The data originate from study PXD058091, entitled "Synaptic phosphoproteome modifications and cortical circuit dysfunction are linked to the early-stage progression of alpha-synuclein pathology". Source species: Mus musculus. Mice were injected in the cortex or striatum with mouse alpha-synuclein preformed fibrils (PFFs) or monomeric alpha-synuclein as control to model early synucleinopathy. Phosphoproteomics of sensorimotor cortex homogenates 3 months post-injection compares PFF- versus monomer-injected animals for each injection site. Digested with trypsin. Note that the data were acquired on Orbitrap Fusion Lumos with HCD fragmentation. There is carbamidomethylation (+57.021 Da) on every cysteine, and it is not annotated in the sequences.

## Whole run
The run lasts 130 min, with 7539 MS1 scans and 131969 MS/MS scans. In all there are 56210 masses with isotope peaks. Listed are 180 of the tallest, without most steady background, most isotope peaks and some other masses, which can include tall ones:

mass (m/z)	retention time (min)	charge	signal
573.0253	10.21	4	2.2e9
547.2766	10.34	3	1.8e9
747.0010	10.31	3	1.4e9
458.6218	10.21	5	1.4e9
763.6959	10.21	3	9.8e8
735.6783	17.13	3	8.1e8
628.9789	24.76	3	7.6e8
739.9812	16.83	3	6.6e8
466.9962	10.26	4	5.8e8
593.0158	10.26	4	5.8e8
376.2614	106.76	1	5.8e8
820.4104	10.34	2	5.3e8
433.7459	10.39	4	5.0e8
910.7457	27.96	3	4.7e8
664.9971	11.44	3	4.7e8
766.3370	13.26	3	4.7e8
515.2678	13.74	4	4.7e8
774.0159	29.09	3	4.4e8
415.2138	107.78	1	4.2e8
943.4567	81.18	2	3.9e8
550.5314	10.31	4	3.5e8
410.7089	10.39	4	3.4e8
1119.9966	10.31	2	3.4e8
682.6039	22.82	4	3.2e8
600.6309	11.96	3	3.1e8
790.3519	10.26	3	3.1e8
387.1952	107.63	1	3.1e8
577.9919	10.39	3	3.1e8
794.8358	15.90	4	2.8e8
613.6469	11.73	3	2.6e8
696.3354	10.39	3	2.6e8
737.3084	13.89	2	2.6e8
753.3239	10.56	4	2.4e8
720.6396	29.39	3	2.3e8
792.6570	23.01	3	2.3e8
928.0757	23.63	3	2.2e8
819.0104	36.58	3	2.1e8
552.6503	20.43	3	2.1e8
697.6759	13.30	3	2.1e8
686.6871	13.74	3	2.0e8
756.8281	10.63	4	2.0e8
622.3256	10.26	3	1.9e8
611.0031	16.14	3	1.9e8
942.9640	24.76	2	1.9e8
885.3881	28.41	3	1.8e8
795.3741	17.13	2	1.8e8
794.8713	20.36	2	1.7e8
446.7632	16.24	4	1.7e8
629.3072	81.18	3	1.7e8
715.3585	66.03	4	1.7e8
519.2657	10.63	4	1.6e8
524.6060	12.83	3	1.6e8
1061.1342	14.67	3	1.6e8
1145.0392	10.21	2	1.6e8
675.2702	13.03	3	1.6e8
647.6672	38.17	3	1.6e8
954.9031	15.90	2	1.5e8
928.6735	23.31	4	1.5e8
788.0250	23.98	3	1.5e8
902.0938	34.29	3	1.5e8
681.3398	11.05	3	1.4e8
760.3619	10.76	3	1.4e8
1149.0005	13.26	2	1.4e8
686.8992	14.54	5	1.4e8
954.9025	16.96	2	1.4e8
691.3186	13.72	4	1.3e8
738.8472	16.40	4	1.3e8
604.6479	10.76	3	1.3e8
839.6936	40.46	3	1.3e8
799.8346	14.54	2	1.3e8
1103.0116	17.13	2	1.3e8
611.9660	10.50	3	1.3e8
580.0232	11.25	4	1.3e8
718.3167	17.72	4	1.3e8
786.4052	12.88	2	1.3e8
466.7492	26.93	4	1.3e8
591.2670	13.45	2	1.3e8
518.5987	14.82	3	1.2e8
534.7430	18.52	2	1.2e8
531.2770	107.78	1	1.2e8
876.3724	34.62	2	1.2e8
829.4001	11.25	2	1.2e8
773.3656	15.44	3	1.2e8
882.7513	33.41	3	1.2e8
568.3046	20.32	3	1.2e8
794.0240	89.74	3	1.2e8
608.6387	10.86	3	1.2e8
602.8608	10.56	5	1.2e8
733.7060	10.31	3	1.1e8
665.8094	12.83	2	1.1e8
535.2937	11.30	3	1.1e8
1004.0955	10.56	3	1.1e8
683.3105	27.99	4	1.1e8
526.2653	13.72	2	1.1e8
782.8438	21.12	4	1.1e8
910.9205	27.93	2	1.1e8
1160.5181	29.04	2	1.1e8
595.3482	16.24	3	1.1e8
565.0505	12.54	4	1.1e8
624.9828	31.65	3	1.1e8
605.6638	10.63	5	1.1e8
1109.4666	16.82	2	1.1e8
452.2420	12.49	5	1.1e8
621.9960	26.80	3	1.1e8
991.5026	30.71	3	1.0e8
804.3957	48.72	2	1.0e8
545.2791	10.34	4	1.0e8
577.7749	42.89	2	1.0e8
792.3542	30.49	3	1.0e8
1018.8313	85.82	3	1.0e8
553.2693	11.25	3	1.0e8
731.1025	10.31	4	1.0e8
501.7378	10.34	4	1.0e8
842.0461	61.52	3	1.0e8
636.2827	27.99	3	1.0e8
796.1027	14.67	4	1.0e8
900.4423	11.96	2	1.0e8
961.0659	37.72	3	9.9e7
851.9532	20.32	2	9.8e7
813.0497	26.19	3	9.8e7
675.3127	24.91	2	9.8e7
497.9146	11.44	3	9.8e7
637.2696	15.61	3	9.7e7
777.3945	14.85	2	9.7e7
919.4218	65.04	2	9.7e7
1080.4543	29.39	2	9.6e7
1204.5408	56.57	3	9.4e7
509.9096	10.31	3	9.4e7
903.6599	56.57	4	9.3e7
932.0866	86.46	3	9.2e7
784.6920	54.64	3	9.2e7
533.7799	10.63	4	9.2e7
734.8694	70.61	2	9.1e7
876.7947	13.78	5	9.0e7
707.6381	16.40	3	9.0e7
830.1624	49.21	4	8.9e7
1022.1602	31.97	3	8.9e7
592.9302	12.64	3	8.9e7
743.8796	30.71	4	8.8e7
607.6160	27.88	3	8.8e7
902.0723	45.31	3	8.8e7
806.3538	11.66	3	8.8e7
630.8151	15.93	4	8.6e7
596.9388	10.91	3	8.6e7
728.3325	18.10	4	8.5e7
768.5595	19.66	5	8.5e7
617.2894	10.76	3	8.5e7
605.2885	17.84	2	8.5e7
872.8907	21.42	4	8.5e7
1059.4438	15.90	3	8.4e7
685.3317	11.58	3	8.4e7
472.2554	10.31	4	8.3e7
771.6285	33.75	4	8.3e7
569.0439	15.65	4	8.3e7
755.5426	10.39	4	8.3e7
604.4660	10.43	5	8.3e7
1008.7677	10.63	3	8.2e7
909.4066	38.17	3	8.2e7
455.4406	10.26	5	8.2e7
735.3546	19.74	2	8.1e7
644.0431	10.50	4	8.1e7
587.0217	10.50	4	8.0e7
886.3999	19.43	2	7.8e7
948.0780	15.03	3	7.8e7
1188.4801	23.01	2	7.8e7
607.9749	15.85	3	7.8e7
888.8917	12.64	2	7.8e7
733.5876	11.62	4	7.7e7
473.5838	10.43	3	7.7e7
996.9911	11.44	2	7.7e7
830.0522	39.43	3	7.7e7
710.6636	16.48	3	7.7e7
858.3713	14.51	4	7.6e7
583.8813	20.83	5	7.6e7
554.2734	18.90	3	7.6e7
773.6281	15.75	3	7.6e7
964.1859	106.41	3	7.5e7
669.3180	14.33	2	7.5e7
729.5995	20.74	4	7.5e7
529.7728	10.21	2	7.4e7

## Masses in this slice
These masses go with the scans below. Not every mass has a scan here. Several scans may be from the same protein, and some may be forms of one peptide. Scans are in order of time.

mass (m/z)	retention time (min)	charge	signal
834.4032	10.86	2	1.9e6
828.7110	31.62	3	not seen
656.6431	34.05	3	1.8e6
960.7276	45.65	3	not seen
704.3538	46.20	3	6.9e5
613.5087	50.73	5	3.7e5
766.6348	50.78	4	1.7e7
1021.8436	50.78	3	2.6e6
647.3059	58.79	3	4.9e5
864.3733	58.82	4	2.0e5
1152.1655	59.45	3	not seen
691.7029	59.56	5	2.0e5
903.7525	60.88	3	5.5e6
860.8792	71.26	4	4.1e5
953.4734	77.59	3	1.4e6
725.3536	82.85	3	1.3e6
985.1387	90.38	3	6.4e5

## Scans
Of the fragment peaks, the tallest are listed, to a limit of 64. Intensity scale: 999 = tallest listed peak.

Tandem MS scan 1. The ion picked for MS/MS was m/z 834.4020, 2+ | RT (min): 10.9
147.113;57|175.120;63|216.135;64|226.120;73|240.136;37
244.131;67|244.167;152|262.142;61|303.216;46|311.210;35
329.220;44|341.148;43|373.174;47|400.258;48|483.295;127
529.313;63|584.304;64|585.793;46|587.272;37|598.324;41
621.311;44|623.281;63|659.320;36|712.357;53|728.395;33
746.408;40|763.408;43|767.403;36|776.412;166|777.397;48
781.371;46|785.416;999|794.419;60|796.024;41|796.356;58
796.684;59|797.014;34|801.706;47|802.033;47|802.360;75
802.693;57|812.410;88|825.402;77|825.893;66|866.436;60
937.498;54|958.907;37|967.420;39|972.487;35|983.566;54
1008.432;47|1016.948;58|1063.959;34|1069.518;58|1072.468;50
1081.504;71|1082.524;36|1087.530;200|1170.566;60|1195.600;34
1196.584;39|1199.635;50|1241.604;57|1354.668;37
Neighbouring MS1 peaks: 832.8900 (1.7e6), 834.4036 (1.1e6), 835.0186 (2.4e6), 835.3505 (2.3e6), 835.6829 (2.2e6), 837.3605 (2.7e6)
Peak assignments: 147.113 (y_1 +K) | 262.142 (y_2 +D) | 746.408 (y_6) | 1087.530 (y_9 +PED) | 216.135 (b_2 +SK) | 329.220 (b_3 +L) | 400.258 (b_4 +A) | 244.131 (y_2-H2O) | 728.395 (y_6-H2O) | 1069.518 (y_9-H2O) | 1170.566 (y_10-H3PO4) | 585.793 (y_10-H3PO4²⁺) | 1241.604 (y_11-H3PO4) | 621.311 (y_11-H3PO4²⁺) | 311.210 (b_3-H2O) | 483.295 (b_5-H3PO4) | 1195.600 (b_11-H3PO4) | 712.357 (b_13-H3PO4²⁺) | 785.416 (parent-H3PO4²⁺) | 825.402 (parent-H2O²⁺) | 825.893 (parent-NH3²⁺) | 373.174 (EDK internal)
Peptide candidates:
1) SKLAT(+79.97)PEDKQDIDK | firm, 99%

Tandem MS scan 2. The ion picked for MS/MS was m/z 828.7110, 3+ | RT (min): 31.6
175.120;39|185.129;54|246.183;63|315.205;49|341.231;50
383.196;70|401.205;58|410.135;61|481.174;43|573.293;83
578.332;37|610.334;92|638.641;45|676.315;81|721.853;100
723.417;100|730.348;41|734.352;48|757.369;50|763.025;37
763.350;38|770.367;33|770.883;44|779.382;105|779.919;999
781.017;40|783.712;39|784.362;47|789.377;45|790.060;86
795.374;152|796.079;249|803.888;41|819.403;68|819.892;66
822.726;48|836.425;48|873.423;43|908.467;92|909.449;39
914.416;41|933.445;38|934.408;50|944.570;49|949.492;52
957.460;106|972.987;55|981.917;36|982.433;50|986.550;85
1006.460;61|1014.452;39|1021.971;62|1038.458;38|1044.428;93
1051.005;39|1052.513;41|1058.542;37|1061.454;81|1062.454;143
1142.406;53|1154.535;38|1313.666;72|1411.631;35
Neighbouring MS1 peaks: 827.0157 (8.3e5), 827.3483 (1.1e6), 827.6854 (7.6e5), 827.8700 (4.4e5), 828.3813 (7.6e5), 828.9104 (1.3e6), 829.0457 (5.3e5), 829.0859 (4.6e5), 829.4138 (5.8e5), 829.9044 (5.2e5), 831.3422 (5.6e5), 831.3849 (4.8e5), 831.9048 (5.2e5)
Peak assignments: 315.205 (y_3 +PAK) | 676.315 (y_6 +PPS(+79.97)) | 789.377 (y_7 +L) | 933.445 (y_9 +SG) | 185.129 (b_2 +LA) | 578.332 (y_6-H3PO4) | 1052.513 (y_10-H2O) | 957.460 (y_19-H3PO4²⁺) | 1021.971 (y_20-H3PO4²⁺) | 1062.454 (y_20-NH3²⁺) | 770.367 (b_16-H3PO4²⁺)
Peptide candidates:
1) LATGEPAS(+79.97)PHDSLGHSGLPPS(+79.97)PAK isolated at M+1 | tentative, 60%
2) LATGEPASPHDS(+79.97)LGHSGLPPS(+79.97)PAK isolated at M+1 | speculative, 25%
3) LATGEPASPHDSLGHS(+79.97)GLPPS(+79.97)PAK isolated at M+1 | speculative, 5%
The peaks do not settle the modification site.

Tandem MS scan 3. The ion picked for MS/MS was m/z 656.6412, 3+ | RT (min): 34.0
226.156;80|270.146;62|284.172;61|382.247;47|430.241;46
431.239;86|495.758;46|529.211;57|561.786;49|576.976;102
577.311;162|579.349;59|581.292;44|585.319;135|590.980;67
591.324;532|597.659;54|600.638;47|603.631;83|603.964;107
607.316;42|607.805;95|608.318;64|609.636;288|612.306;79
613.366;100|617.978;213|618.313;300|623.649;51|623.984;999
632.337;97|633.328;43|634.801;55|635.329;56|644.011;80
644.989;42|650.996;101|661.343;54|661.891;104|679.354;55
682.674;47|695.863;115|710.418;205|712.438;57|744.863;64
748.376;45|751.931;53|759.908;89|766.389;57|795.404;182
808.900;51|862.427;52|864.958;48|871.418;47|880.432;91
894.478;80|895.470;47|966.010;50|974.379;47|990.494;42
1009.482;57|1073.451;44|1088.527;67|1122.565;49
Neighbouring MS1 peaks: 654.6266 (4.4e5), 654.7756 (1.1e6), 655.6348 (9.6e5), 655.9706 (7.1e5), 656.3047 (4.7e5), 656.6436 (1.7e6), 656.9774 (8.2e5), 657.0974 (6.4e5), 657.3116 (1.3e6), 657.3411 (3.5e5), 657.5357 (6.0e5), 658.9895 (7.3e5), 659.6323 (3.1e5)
Peak assignments: 284.172 (y_2 +HK) | 431.239 (y_3 +F) | 679.354 (y_5 +TF) | 766.389 (y_6 +S) | 880.432 (y_7 +N) | 1009.482 (y_8 +E) | 1122.565 (y_9 +L) | 561.786 (y_9²⁺) | 661.343 (y_11²⁺ +AK) | 808.900 (y_13²⁺ +KS(+79.97)) | 862.427 (y_7-H2O) | 695.863 (y_12-H3PO4²⁺) | 759.908 (y_13-H3PO4²⁺) | 382.247 (b_4-H3PO4) | 748.376 (b_7-H3PO4) | 990.494 (b_9-H3PO4) | 495.758 (b_9-H3PO4²⁺) | 623.984 (parent-H3PO4³⁺)
Peptide candidates:
1) AS(+79.97)IKS(+79.97)AKLENSTFFHK | firm, 99%

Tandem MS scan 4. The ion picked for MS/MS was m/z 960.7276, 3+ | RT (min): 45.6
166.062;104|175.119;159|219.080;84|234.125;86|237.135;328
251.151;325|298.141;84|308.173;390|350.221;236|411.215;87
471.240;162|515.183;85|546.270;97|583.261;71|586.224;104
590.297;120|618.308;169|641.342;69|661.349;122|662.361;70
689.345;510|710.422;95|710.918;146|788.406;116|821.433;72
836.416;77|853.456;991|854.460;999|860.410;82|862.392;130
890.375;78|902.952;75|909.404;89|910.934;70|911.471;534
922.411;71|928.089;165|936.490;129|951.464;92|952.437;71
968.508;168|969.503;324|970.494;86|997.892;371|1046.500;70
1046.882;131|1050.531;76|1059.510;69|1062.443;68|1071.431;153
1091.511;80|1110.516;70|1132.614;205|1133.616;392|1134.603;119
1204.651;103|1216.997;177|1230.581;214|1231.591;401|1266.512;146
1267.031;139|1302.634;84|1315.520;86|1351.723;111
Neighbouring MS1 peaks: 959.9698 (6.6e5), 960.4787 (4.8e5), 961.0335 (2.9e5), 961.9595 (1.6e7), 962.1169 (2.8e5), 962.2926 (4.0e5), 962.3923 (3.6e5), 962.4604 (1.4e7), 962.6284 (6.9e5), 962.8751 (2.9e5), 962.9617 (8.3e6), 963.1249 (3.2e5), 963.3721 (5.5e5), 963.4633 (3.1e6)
Peak assignments: 175.119 (y_1 +R) | 546.270 (y_4 +QQD) | 821.433 (y_6 +FK) | 411.215 (y_6²⁺) | 1046.882 (y_16²⁺) | 1315.520 (y_20²⁺) | 251.151 (b_2 +IH) | 350.221 (b_3 +V) | 641.342 (b_5 +YQ) | 788.406 (b_6 +F) | 997.892 (y_16-H3PO4²⁺) | 1071.431 (y_17-H3PO4²⁺) | 1216.997 (y_19-H3PO4²⁺) | 1266.512 (y_20-H3PO4²⁺)
Peptide candidates:
1) IHVYQFPECDS(+79.97)DEDEDFKQQDR | good, 90%

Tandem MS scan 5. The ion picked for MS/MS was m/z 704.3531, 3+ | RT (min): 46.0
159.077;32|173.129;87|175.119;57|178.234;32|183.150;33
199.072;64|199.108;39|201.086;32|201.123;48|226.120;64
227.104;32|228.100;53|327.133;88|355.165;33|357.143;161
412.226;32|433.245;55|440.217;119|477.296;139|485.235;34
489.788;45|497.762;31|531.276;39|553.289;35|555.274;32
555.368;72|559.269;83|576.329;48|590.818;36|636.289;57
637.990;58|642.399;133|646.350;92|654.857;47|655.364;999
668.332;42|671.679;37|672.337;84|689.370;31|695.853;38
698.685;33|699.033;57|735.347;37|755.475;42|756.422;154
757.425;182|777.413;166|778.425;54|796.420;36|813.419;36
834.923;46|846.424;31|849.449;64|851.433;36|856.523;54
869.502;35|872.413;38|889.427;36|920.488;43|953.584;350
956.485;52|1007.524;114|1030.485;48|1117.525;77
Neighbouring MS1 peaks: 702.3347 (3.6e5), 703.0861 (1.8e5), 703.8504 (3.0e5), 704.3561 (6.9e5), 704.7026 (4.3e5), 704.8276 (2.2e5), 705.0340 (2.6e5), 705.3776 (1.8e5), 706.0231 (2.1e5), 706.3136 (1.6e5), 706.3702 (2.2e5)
Peak assignments: 778.425 (y_7) | 849.449 (y_8 +A) | 920.488 (y_9 +A) | 1007.524 (y_10 +S) | 646.350 (y_6-H2O) | 796.420 (b_8-H3PO4) | 698.685 (parent-NH3³⁺)
Peptide candidates:
1) AKEVAEVS(+79.97)PLSAANM(+15.99)SIAVK | good, 90%

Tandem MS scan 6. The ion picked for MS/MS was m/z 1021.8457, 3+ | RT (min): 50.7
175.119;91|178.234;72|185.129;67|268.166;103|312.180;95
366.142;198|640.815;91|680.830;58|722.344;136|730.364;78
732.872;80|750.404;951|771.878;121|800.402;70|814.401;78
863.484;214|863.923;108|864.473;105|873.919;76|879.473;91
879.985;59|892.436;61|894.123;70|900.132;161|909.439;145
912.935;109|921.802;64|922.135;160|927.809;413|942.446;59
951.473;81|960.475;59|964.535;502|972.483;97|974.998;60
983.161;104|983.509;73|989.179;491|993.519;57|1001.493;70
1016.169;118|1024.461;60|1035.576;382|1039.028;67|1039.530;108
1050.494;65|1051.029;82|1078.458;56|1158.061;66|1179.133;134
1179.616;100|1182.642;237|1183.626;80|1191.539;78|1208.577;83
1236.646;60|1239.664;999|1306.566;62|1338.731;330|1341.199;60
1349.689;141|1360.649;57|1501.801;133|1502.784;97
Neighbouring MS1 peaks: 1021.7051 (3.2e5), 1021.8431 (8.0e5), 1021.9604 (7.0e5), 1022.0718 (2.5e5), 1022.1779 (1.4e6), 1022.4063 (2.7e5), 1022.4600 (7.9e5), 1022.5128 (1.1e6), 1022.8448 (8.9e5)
Peak assignments: 175.119 (y_1 +R) | 312.180 (y_2 +H) | 750.404 (y_6) | 863.484 (y_7 +L) | 964.535 (y_8 +T) | 1035.576 (y_9 +A) | 1182.642 (y_10 +F) | 1239.664 (y_11 +G) | 1338.731 (y_12 +V) | 1501.801 (y_13 +Y) | 879.473 (y_15²⁺ +KQ) | 993.519 (y_17²⁺ +ID) | 1179.133 (y_20²⁺ +KQD) | 1236.646 (y_21²⁺ +D) | 1349.689 (y_23²⁺ +PE) | 900.132 (y_23³⁺) | 185.129 (b_2 +LA) | 366.142 (b_3 +T(+79.97)) | 1078.458 (b_9) | 1191.539 (b_10 +I) | 1306.566 (b_11 +D) | 912.935 (b_15²⁺) | 1050.494 (b_18²⁺ +GFA) | 268.166 (b_3-H3PO4) | 1208.577 (b_11-H3PO4) | 732.872 (b_13-H3PO4²⁺) | 814.401 (b_14-H3PO4²⁺) | 892.436 (b_16-H3PO4²⁺) | 1001.493 (b_18-H3PO4²⁺) | 989.179 (parent-H3PO4³⁺) | 1016.169 (parent-NH3³⁺)
Peptide candidates:
1) LAT(+79.97)PEDKQDIDKQYVGFATLPNQVHR | firm, 99%

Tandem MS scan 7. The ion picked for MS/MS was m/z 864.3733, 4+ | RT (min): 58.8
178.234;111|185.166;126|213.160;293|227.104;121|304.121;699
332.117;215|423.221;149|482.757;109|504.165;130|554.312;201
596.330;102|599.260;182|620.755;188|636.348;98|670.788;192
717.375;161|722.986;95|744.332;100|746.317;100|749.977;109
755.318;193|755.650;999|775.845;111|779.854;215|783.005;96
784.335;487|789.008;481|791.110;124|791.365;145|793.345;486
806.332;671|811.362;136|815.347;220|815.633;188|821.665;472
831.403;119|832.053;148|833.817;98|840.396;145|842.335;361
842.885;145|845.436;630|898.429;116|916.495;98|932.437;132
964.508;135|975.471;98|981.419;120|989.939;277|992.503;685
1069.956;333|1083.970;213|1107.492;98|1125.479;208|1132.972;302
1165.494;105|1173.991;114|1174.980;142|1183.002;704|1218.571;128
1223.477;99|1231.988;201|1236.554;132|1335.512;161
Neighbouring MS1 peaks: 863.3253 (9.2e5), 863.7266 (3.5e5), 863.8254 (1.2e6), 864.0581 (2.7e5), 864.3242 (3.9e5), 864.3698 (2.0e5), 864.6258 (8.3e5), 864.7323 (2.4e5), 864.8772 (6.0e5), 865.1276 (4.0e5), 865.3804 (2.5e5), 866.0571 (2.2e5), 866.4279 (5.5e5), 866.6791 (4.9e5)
Peak assignments: 916.495 (y_7) | 596.330 (y_9²⁺ +FK) | 840.396 (y_13²⁺) | 981.419 (y_15²⁺ +S(+79.97)D) | 1231.988 (y_19²⁺) | 821.665 (y_19³⁺) | 554.312 (b_5) | 717.375 (b_6 +Y) | 845.436 (b_7 +Q) | 423.221 (b_7²⁺) | 992.503 (b_8 +F) | 831.403 (y_13-H2O²⁺) | 932.437 (y_15-H3PO4²⁺) | 989.939 (y_16-H3PO4²⁺) | 1069.956 (y_17-H3PO4²⁺) | 1183.002 (y_19-H3PO4²⁺) | 1223.477 (y_19-NH3²⁺) | 975.471 (b_8-NH3) | 964.508 (a_8)
Peptide candidates:
1) FGIHVYQFPECDS(+79.97)DEDEDFKQQDRELK | good, 90%

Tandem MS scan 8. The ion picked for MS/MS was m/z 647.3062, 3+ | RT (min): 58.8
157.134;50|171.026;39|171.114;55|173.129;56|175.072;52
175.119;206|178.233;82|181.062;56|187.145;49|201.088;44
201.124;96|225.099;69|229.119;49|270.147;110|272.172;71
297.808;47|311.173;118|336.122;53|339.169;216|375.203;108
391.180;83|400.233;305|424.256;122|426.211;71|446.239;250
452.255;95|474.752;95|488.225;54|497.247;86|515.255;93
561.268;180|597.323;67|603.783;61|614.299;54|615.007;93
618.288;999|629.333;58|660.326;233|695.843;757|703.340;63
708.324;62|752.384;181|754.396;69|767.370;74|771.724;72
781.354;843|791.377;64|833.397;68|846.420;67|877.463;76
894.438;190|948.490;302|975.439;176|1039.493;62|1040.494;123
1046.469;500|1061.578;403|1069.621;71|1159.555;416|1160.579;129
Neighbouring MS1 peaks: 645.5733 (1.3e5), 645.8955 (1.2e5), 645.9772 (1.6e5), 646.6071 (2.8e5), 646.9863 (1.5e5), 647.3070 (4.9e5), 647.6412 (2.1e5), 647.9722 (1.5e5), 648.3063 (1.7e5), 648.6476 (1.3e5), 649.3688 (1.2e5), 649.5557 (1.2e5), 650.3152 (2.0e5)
Peak assignments: 175.119 (y_1 +R) | 375.203 (y_3 +AE) | 446.239 (y_4 +A) | 561.268 (y_5 +D) | 618.288 (y_6 +G) | 781.354 (y_7 +Y) | 391.180 (y_7²⁺) | 894.438 (y_8 +L) | 339.169 (b_3 +(-17.03)-QNL) | 452.255 (b_4 +L) | 975.439 (b_8) | 488.225 (b_8²⁺) | 1046.469 (b_9 +A) | 1159.555 (b_10 +L) | 660.326 (y_12-H3PO4²⁺) | 695.843 (y_13-H3PO4²⁺) | 752.384 (y_14-H3PO4²⁺) | 877.463 (b_8-H3PO4) | 948.490 (b_9-H3PO4) | 474.752 (b_9-H3PO4²⁺) | 1061.578 (b_10-H3PO4) | 311.173 (a_3) | 424.256 (a_4) | 201.088 (EA internal) | 336.122 (YGD internal)
Peptide candidates:
1) (-17.03)-QNLLAS(+79.97)REALYGDAAER | firm, 99%

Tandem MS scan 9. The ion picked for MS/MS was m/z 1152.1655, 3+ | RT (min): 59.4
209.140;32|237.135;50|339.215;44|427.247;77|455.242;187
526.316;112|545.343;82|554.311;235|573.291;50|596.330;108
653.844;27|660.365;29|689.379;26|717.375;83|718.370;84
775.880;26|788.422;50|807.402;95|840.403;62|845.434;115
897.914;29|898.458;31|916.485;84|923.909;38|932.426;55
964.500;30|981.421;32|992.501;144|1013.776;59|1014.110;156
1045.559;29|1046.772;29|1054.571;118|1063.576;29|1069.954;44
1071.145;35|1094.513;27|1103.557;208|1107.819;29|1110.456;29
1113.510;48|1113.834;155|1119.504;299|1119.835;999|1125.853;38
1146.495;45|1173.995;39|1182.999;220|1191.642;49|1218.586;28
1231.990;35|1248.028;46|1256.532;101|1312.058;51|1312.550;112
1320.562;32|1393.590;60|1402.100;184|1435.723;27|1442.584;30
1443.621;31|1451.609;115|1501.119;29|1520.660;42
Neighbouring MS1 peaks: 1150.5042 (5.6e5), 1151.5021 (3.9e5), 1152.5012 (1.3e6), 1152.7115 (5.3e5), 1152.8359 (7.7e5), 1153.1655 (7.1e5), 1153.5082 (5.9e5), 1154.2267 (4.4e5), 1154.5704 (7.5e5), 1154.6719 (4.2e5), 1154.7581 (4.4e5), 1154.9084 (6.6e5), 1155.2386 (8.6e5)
Same neutral mass as scan 7, in a different charge state. Recurring here: that scan's b_6, b_7, b_8, y_7, y_9²⁺, y_13²⁺, y_15²⁺ and y_19²⁺.
Peak assignments: 545.343 (y_4) | 660.365 (y_5 +D) | 788.422 (y_6 +Q) | 916.485 (y_7 +Q) | 1191.642 (y_9 +FK) | 596.330 (y_9²⁺) | 653.844 (y_10²⁺ +D) | 1435.723 (y_11 +E) | 718.370 (y_11²⁺) | 775.880 (y_12²⁺ +D) | 840.403 (y_13²⁺ +E) | 897.914 (y_14²⁺ +D) | 981.421 (y_15²⁺ +S(+79.97)) | 1231.990 (y_19²⁺) | 455.242 (b_4) | 554.311 (b_5 +V) | 717.375 (b_6 +Y) | 845.434 (b_7 +Q) | 992.501 (b_8 +F) | 932.426 (y_15-H3PO4²⁺) | 1069.954 (y_17-H3PO4²⁺) | 1182.999 (y_19-H3PO4²⁺) | 1256.532 (y_20-H3PO4²⁺) | 1320.562 (y_21-H3PO4²⁺) | 1402.100 (y_22-H3PO4²⁺) | 1442.584 (y_22-NH3²⁺) | 427.247 (a_4) | 526.316 (a_5) | 689.379 (a_6) | 1119.504 (parent-H3PO4³⁺) | 1146.495 (parent-NH3³⁺) | 209.140 (HV-CO internal) | 237.135 (HV internal) | 1119.835 (parent-H3PO4³⁺ isotope)
Peptide candidates:
1) FGIHVYQFPECDS(+79.97)DEDEDFKQQDRELK | firm, 99%

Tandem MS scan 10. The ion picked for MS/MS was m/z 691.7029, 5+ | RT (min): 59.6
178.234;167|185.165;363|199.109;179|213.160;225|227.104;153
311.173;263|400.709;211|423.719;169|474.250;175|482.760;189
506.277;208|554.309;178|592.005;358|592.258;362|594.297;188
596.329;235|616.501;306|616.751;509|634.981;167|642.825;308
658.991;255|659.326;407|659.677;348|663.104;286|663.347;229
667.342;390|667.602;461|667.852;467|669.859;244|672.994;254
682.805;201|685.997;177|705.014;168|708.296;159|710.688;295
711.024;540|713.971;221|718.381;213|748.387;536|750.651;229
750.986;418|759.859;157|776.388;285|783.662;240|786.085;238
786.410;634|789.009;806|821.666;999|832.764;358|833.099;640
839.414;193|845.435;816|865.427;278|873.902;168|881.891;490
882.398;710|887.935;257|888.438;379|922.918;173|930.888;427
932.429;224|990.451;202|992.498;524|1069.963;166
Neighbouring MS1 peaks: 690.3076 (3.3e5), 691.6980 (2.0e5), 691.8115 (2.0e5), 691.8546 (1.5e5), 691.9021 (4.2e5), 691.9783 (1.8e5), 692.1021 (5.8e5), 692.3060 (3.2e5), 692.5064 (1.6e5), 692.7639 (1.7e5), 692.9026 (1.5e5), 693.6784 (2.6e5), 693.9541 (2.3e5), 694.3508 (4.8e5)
Same neutral mass as scan 9, at another charge and at about the same time. Shared peaks include that scan's b_5, b_7, b_8 and y_9²⁺.
Peak assignments: 596.329 (y_9²⁺) | 821.666 (y_19³⁺) | 554.309 (b_5) | 845.435 (b_7 +YQ) | 992.498 (b_8 +F) | 932.429 (y_15-H3PO4²⁺) | 1069.963 (y_17-H3PO4²⁺)
Peptide candidates:
1) FGIHVYQFPECDS(+79.97)DEDEDFKQQDRELK | tentative, 60%

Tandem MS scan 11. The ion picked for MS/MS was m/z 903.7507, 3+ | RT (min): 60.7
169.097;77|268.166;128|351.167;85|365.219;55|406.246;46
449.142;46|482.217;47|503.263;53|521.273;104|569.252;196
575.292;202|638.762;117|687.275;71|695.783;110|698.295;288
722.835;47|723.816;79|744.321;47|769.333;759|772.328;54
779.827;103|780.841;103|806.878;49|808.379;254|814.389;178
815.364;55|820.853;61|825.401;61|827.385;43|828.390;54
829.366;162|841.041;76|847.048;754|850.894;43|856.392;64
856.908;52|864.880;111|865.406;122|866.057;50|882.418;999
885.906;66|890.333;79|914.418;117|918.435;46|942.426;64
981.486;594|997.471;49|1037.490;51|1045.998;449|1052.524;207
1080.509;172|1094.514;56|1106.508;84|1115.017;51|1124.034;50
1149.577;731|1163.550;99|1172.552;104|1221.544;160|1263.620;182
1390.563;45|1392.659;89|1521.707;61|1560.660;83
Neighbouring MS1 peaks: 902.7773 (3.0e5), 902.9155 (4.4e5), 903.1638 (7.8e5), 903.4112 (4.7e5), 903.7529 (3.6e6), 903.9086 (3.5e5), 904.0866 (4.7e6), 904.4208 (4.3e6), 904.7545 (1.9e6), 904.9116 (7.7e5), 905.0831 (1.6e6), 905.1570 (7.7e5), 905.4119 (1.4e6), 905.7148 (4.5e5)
Peak assignments: 482.217 (y_3 +CFR) | 569.252 (y_4 +S) | 698.295 (y_5 +E) | 769.333 (y_6 +A) | 882.418 (y_7 +L) | 981.486 (y_8 +V) | 1052.524 (y_9 +A) | 1149.577 (y_10 +P) | 575.292 (y_10²⁺) | 1263.620 (y_11 +N) | 1392.659 (y_12 +E) | 1521.707 (y_13 +E) | 825.401 (y_14²⁺ +K) | 918.435 (y_16²⁺ +AD) | 997.471 (y_18²⁺ +SA) | 1045.998 (y_19²⁺ +P) | 1221.544 (y_22²⁺ +PSS(+79.97)) | 847.048 (y_23³⁺ +P) | 866.057 (y_24³⁺ +G) | 268.166 (b_3 +LGP) | 365.219 (b_4 +P) | 723.816 (b_14²⁺) | 1560.660 (b_15 +N) | 780.841 (b_15²⁺) | 829.366 (b_16²⁺ +P) | 864.880 (b_17²⁺ +A) | 914.418 (b_18²⁺ +V) | 1037.490 (y_19-NH3²⁺) | 1080.509 (y_20-H3PO4²⁺) | 1124.034 (y_21-H3PO4²⁺) | 1172.552 (y_22-H3PO4²⁺) | 521.273 (b_6-H3PO4) | 772.328 (b_15-NH3²⁺) | 820.853 (b_16-NH3²⁺) | 169.097 (PA internal) | 449.142 (PPSS(+79.97) internal)
Peptide candidates:
1) LGPPSS(+79.97)PSAADKEENPAVLAESCFR | firm, 98%

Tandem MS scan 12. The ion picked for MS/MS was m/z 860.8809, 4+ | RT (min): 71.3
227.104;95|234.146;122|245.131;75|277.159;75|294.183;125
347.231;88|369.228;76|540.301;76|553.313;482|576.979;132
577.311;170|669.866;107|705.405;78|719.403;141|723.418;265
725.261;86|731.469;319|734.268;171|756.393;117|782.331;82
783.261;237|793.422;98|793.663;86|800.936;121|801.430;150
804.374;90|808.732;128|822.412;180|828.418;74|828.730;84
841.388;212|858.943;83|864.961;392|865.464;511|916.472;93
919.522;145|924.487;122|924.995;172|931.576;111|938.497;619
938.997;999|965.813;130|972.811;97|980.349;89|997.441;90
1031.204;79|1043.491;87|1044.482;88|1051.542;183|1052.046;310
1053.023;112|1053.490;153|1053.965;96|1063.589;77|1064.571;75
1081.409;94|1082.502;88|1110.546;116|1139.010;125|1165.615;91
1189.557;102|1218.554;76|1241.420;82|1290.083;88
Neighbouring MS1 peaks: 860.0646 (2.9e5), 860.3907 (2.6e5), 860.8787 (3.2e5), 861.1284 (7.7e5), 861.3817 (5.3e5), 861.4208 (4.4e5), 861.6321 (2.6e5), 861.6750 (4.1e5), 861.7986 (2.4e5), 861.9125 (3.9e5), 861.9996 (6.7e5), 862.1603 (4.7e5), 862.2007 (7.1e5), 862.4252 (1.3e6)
Peak assignments: 294.183 (y_2 +FK) | 782.331 (y_6) | 783.261 (y_12²⁺) | 756.393 (b_6) | 669.866 (b_11²⁺) | 719.403 (b_12²⁺ +V) | 800.936 (b_13²⁺ +Y) | 864.961 (b_14²⁺ +Q) | 576.979 (b_14³⁺) | 938.497 (b_15²⁺ +F) | 1051.542 (b_17²⁺ +PE) | 277.159 (y_2-NH3) | 1081.409 (y_9-H3PO4) | 1241.420 (y_10-H3PO4) | 734.268 (y_12-H3PO4²⁺) | 577.311 (b_14³⁺ isotope) | 865.464 (b_14²⁺ isotope) | 938.997 (b_15²⁺ isotope) | 1052.046 (b_17²⁺ isotope)
Peptide candidates:
1) IREEIDKFGIHVYQFPECDS(+79.97)DEDEDFK | good, 90%
Probable co-eluting peptide: KEAESCDCLQGFQLTHSLGGGTGSGMGTLLISK/4 at m/z 860.67, with 234.146 (y_2) | 347.231 (y_3) | 731.469 (y_7) | 980.349 (b_8) | 1063.589 (y_11)

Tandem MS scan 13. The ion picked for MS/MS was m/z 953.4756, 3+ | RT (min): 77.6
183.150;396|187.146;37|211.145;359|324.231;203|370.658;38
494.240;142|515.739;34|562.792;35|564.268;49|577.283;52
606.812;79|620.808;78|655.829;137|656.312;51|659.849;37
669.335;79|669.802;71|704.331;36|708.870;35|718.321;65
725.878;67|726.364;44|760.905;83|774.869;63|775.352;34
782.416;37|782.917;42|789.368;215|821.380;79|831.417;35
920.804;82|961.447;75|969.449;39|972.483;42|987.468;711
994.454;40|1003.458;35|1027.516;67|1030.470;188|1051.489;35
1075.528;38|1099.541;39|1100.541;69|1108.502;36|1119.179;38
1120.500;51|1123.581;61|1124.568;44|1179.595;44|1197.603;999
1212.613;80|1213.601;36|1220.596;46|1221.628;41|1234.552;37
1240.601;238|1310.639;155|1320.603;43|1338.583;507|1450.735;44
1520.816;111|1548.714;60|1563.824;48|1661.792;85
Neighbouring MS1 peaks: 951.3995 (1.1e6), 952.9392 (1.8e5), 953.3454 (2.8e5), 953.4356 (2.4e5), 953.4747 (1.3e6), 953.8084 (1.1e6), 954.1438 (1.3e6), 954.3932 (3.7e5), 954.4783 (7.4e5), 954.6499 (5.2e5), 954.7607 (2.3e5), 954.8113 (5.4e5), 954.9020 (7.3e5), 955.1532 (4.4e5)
Peak assignments: 577.283 (y_5) | 789.368 (y_7 +PD) | 987.468 (y_9 +PT) | 494.240 (y_9²⁺) | 1100.541 (y_10 +L) | 1197.603 (y_11 +P) | 1520.816 (y_14 +PIL) | 760.905 (y_14²⁺) | 961.447 (b_8) | 1338.583 (b_11 +S(+79.97)PI) | 669.802 (b_11²⁺) | 718.321 (b_12²⁺ +P) | 1548.714 (b_13 +I) | 774.869 (b_13²⁺) | 1661.792 (b_14 +L) | 831.417 (b_14²⁺) | 969.449 (y_9-H2O) | 1179.595 (y_11-H2O) | 1030.470 (b_9-H3PO4) | 515.739 (b_9-H3PO4²⁺) | 564.268 (b_10-H3PO4²⁺) | 1240.601 (b_11-H3PO4) | 620.808 (b_11-H3PO4²⁺) | 669.335 (b_12-H3PO4²⁺) | 1450.735 (b_13-H3PO4) | 725.878 (b_13-H3PO4²⁺) | 1563.824 (b_14-H3PO4) | 782.416 (b_14-H3PO4²⁺) | 1075.528 (b_19-NH3²⁺) | 187.146 (a_2) | 920.804 (parent-H3PO4³⁺) | 183.150 (PI-CO internal) | 211.145 (PI internal) | 324.231 (IPI internal) | 782.917 (b_14-H3PO4²⁺ isotope)
Peptide candidates:
1) LTQDSRMES(+79.97)PIPILPLPTPDAETEK | good, 90%

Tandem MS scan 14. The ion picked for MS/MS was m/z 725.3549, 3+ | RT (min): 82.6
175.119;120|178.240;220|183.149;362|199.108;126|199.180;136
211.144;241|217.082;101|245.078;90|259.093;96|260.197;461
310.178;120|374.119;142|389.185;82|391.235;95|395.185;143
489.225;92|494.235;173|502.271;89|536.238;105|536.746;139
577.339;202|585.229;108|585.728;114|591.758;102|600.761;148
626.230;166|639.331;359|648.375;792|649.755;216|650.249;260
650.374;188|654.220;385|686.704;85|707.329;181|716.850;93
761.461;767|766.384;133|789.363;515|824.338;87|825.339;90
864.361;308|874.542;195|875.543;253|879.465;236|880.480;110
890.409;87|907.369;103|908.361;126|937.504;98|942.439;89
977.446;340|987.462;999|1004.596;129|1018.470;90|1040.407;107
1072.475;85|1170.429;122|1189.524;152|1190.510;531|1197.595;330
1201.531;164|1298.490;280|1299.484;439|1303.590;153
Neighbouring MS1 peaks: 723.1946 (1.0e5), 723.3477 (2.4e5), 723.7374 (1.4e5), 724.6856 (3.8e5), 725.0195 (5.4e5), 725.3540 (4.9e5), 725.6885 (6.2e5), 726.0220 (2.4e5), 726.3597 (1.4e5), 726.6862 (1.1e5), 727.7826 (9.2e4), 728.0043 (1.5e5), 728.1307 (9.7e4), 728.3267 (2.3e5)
Relative to scan 13, the neutral mass is about 684.36 Da lighter. Recurring here: scan 13's y_7, y_9, y_9²⁺ and y_11. Moved by the same mass: scan 13's b_11 to 654.220 (b_5 here), b_13 to 864.361 (b_7 here), b_14 to 977.446 (b_8 here).
Peak assignments: 789.363 (y_7) | 395.185 (y_7²⁺) | 890.409 (y_8 +T) | 987.462 (y_9 +P) | 494.235 (y_9²⁺) | 1197.595 (y_11 +PL) | 654.220 (b_5) | 864.361 (b_7 +PI) | 977.446 (b_8 +L) | 489.225 (y_4-NH3) | 766.384 (b_7-H3PO4) | 879.465 (b_8-H3PO4)
Peptide candidates:
1) M(+15.99)ES(+79.97)PIPILPLPTPDAETEK | good, 90%

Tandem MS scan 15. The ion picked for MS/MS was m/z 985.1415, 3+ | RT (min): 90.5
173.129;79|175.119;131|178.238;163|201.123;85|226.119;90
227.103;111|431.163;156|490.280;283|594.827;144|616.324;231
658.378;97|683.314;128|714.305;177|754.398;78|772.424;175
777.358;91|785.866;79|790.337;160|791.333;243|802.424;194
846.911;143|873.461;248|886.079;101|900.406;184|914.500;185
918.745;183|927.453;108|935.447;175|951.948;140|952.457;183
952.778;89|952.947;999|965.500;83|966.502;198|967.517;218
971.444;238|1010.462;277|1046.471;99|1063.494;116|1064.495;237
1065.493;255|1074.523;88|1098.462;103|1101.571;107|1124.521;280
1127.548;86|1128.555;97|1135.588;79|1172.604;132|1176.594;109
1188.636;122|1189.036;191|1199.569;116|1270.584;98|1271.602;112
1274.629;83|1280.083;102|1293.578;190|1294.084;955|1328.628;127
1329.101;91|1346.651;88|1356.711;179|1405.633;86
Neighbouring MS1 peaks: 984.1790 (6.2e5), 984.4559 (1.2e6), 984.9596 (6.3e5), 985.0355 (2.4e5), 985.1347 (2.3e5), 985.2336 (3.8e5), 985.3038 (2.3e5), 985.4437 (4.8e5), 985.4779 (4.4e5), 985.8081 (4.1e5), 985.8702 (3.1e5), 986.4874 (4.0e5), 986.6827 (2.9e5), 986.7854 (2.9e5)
Peak assignments: 175.119 (y_1 +R) | 490.280 (y_4 +PFA) | 714.305 (y_6 +GS(+79.97)) | 900.406 (y_8 +SV) | 971.444 (y_9 +A) | 1199.569 (y_11 +DI) | 1270.584 (y_12 +A) | 658.378 (b_6) | 772.424 (b_7 +N) | 1127.548 (b_10 +PEE) | 785.866 (b_14²⁺) | 935.447 (b_17²⁺ +LAD) | 616.324 (y_6-H3PO4) | 802.424 (y_8-H3PO4) | 873.461 (y_9-H3PO4) | 1101.571 (y_11-H3PO4) | 1172.604 (y_12-H3PO4) | 754.398 (b_7-H2O) | 777.358 (b_14-NH3²⁺) | 952.457 (parent-H3PO4³⁺) | 1128.555 (b_10 isotope)
Peptide candidates:
1) SKTDLLNPEEAEDQLADIASVGS(+79.97)PFAR | good, 90%

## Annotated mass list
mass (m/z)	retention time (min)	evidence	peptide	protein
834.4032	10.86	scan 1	SKLAT(+79.97)PEDKQDIDK	Septin5
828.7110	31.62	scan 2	LATGEPAS(+79.97)PHDSLGHSGLPPS(+79.97)PAK isolated at M+1 (site uncertain)	Cacna1a
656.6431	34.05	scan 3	AS(+79.97)IKS(+79.97)AKLENSTFFHK	Cacna1a
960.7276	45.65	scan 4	IHVYQFPECDS(+79.97)DEDEDFKQQDR	Septin5
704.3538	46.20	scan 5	AKEVAEVS(+79.97)PLSAANM(+15.99)SIAVK	Cacna1a
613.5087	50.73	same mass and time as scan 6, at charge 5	LAT(+79.97)PEDKQDIDKQYVGFATLPNQVHR	Septin5
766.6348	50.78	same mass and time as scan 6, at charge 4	LAT(+79.97)PEDKQDIDKQYVGFATLPNQVHR	Septin5
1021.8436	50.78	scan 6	LAT(+79.97)PEDKQDIDKQYVGFATLPNQVHR	Septin5
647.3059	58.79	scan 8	(-17.03)-QNLLAS(+79.97)REALYGDAAER	Cacna1a
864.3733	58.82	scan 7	FGIHVYQFPECDS(+79.97)DEDEDFKQQDRELK	Septin5
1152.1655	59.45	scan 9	FGIHVYQFPECDS(+79.97)DEDEDFKQQDRELK	Septin5
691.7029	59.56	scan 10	FGIHVYQFPECDS(+79.97)DEDEDFKQQDRELK (uncertain)	Septin5, if the peptide is right
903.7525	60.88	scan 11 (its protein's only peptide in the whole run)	LGPPSS(+79.97)PSAADKEENPAVLAESCFR	Efr3a (rests on one peptide)
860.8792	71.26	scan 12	IREEIDKFGIHVYQFPECDS(+79.97)DEDEDFK	Septin5
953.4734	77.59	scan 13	LTQDSRMES(+79.97)PIPILPLPTPDAETEK	Septin5
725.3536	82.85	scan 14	M(+15.99)ES(+79.97)PIPILPLPTPDAETEK	Septin5
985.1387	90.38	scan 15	SKTDLLNPEEAEDQLADIASVGS(+79.97)PFAR	Cacna1a

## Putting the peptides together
- Scans 1, 4, 6, 7, 9, 12, 13 and 14: 7 peptides of Septin-5 (Septin5, Q9Z2Q6). These scans cover residues 9-36, 206-239 and 319-343 of its 369 residues. Scan 10 may belong here too.
- Scans 2, 3, 5, 8 and 15: 5 peptides of Voltage-dependent P/Q-type calcium channel subunit alpha-1A (Cacna1a, P97445). These scans cover residues 431-473, 745-764, 787-803 and 1031-1054 of its 2368 residues.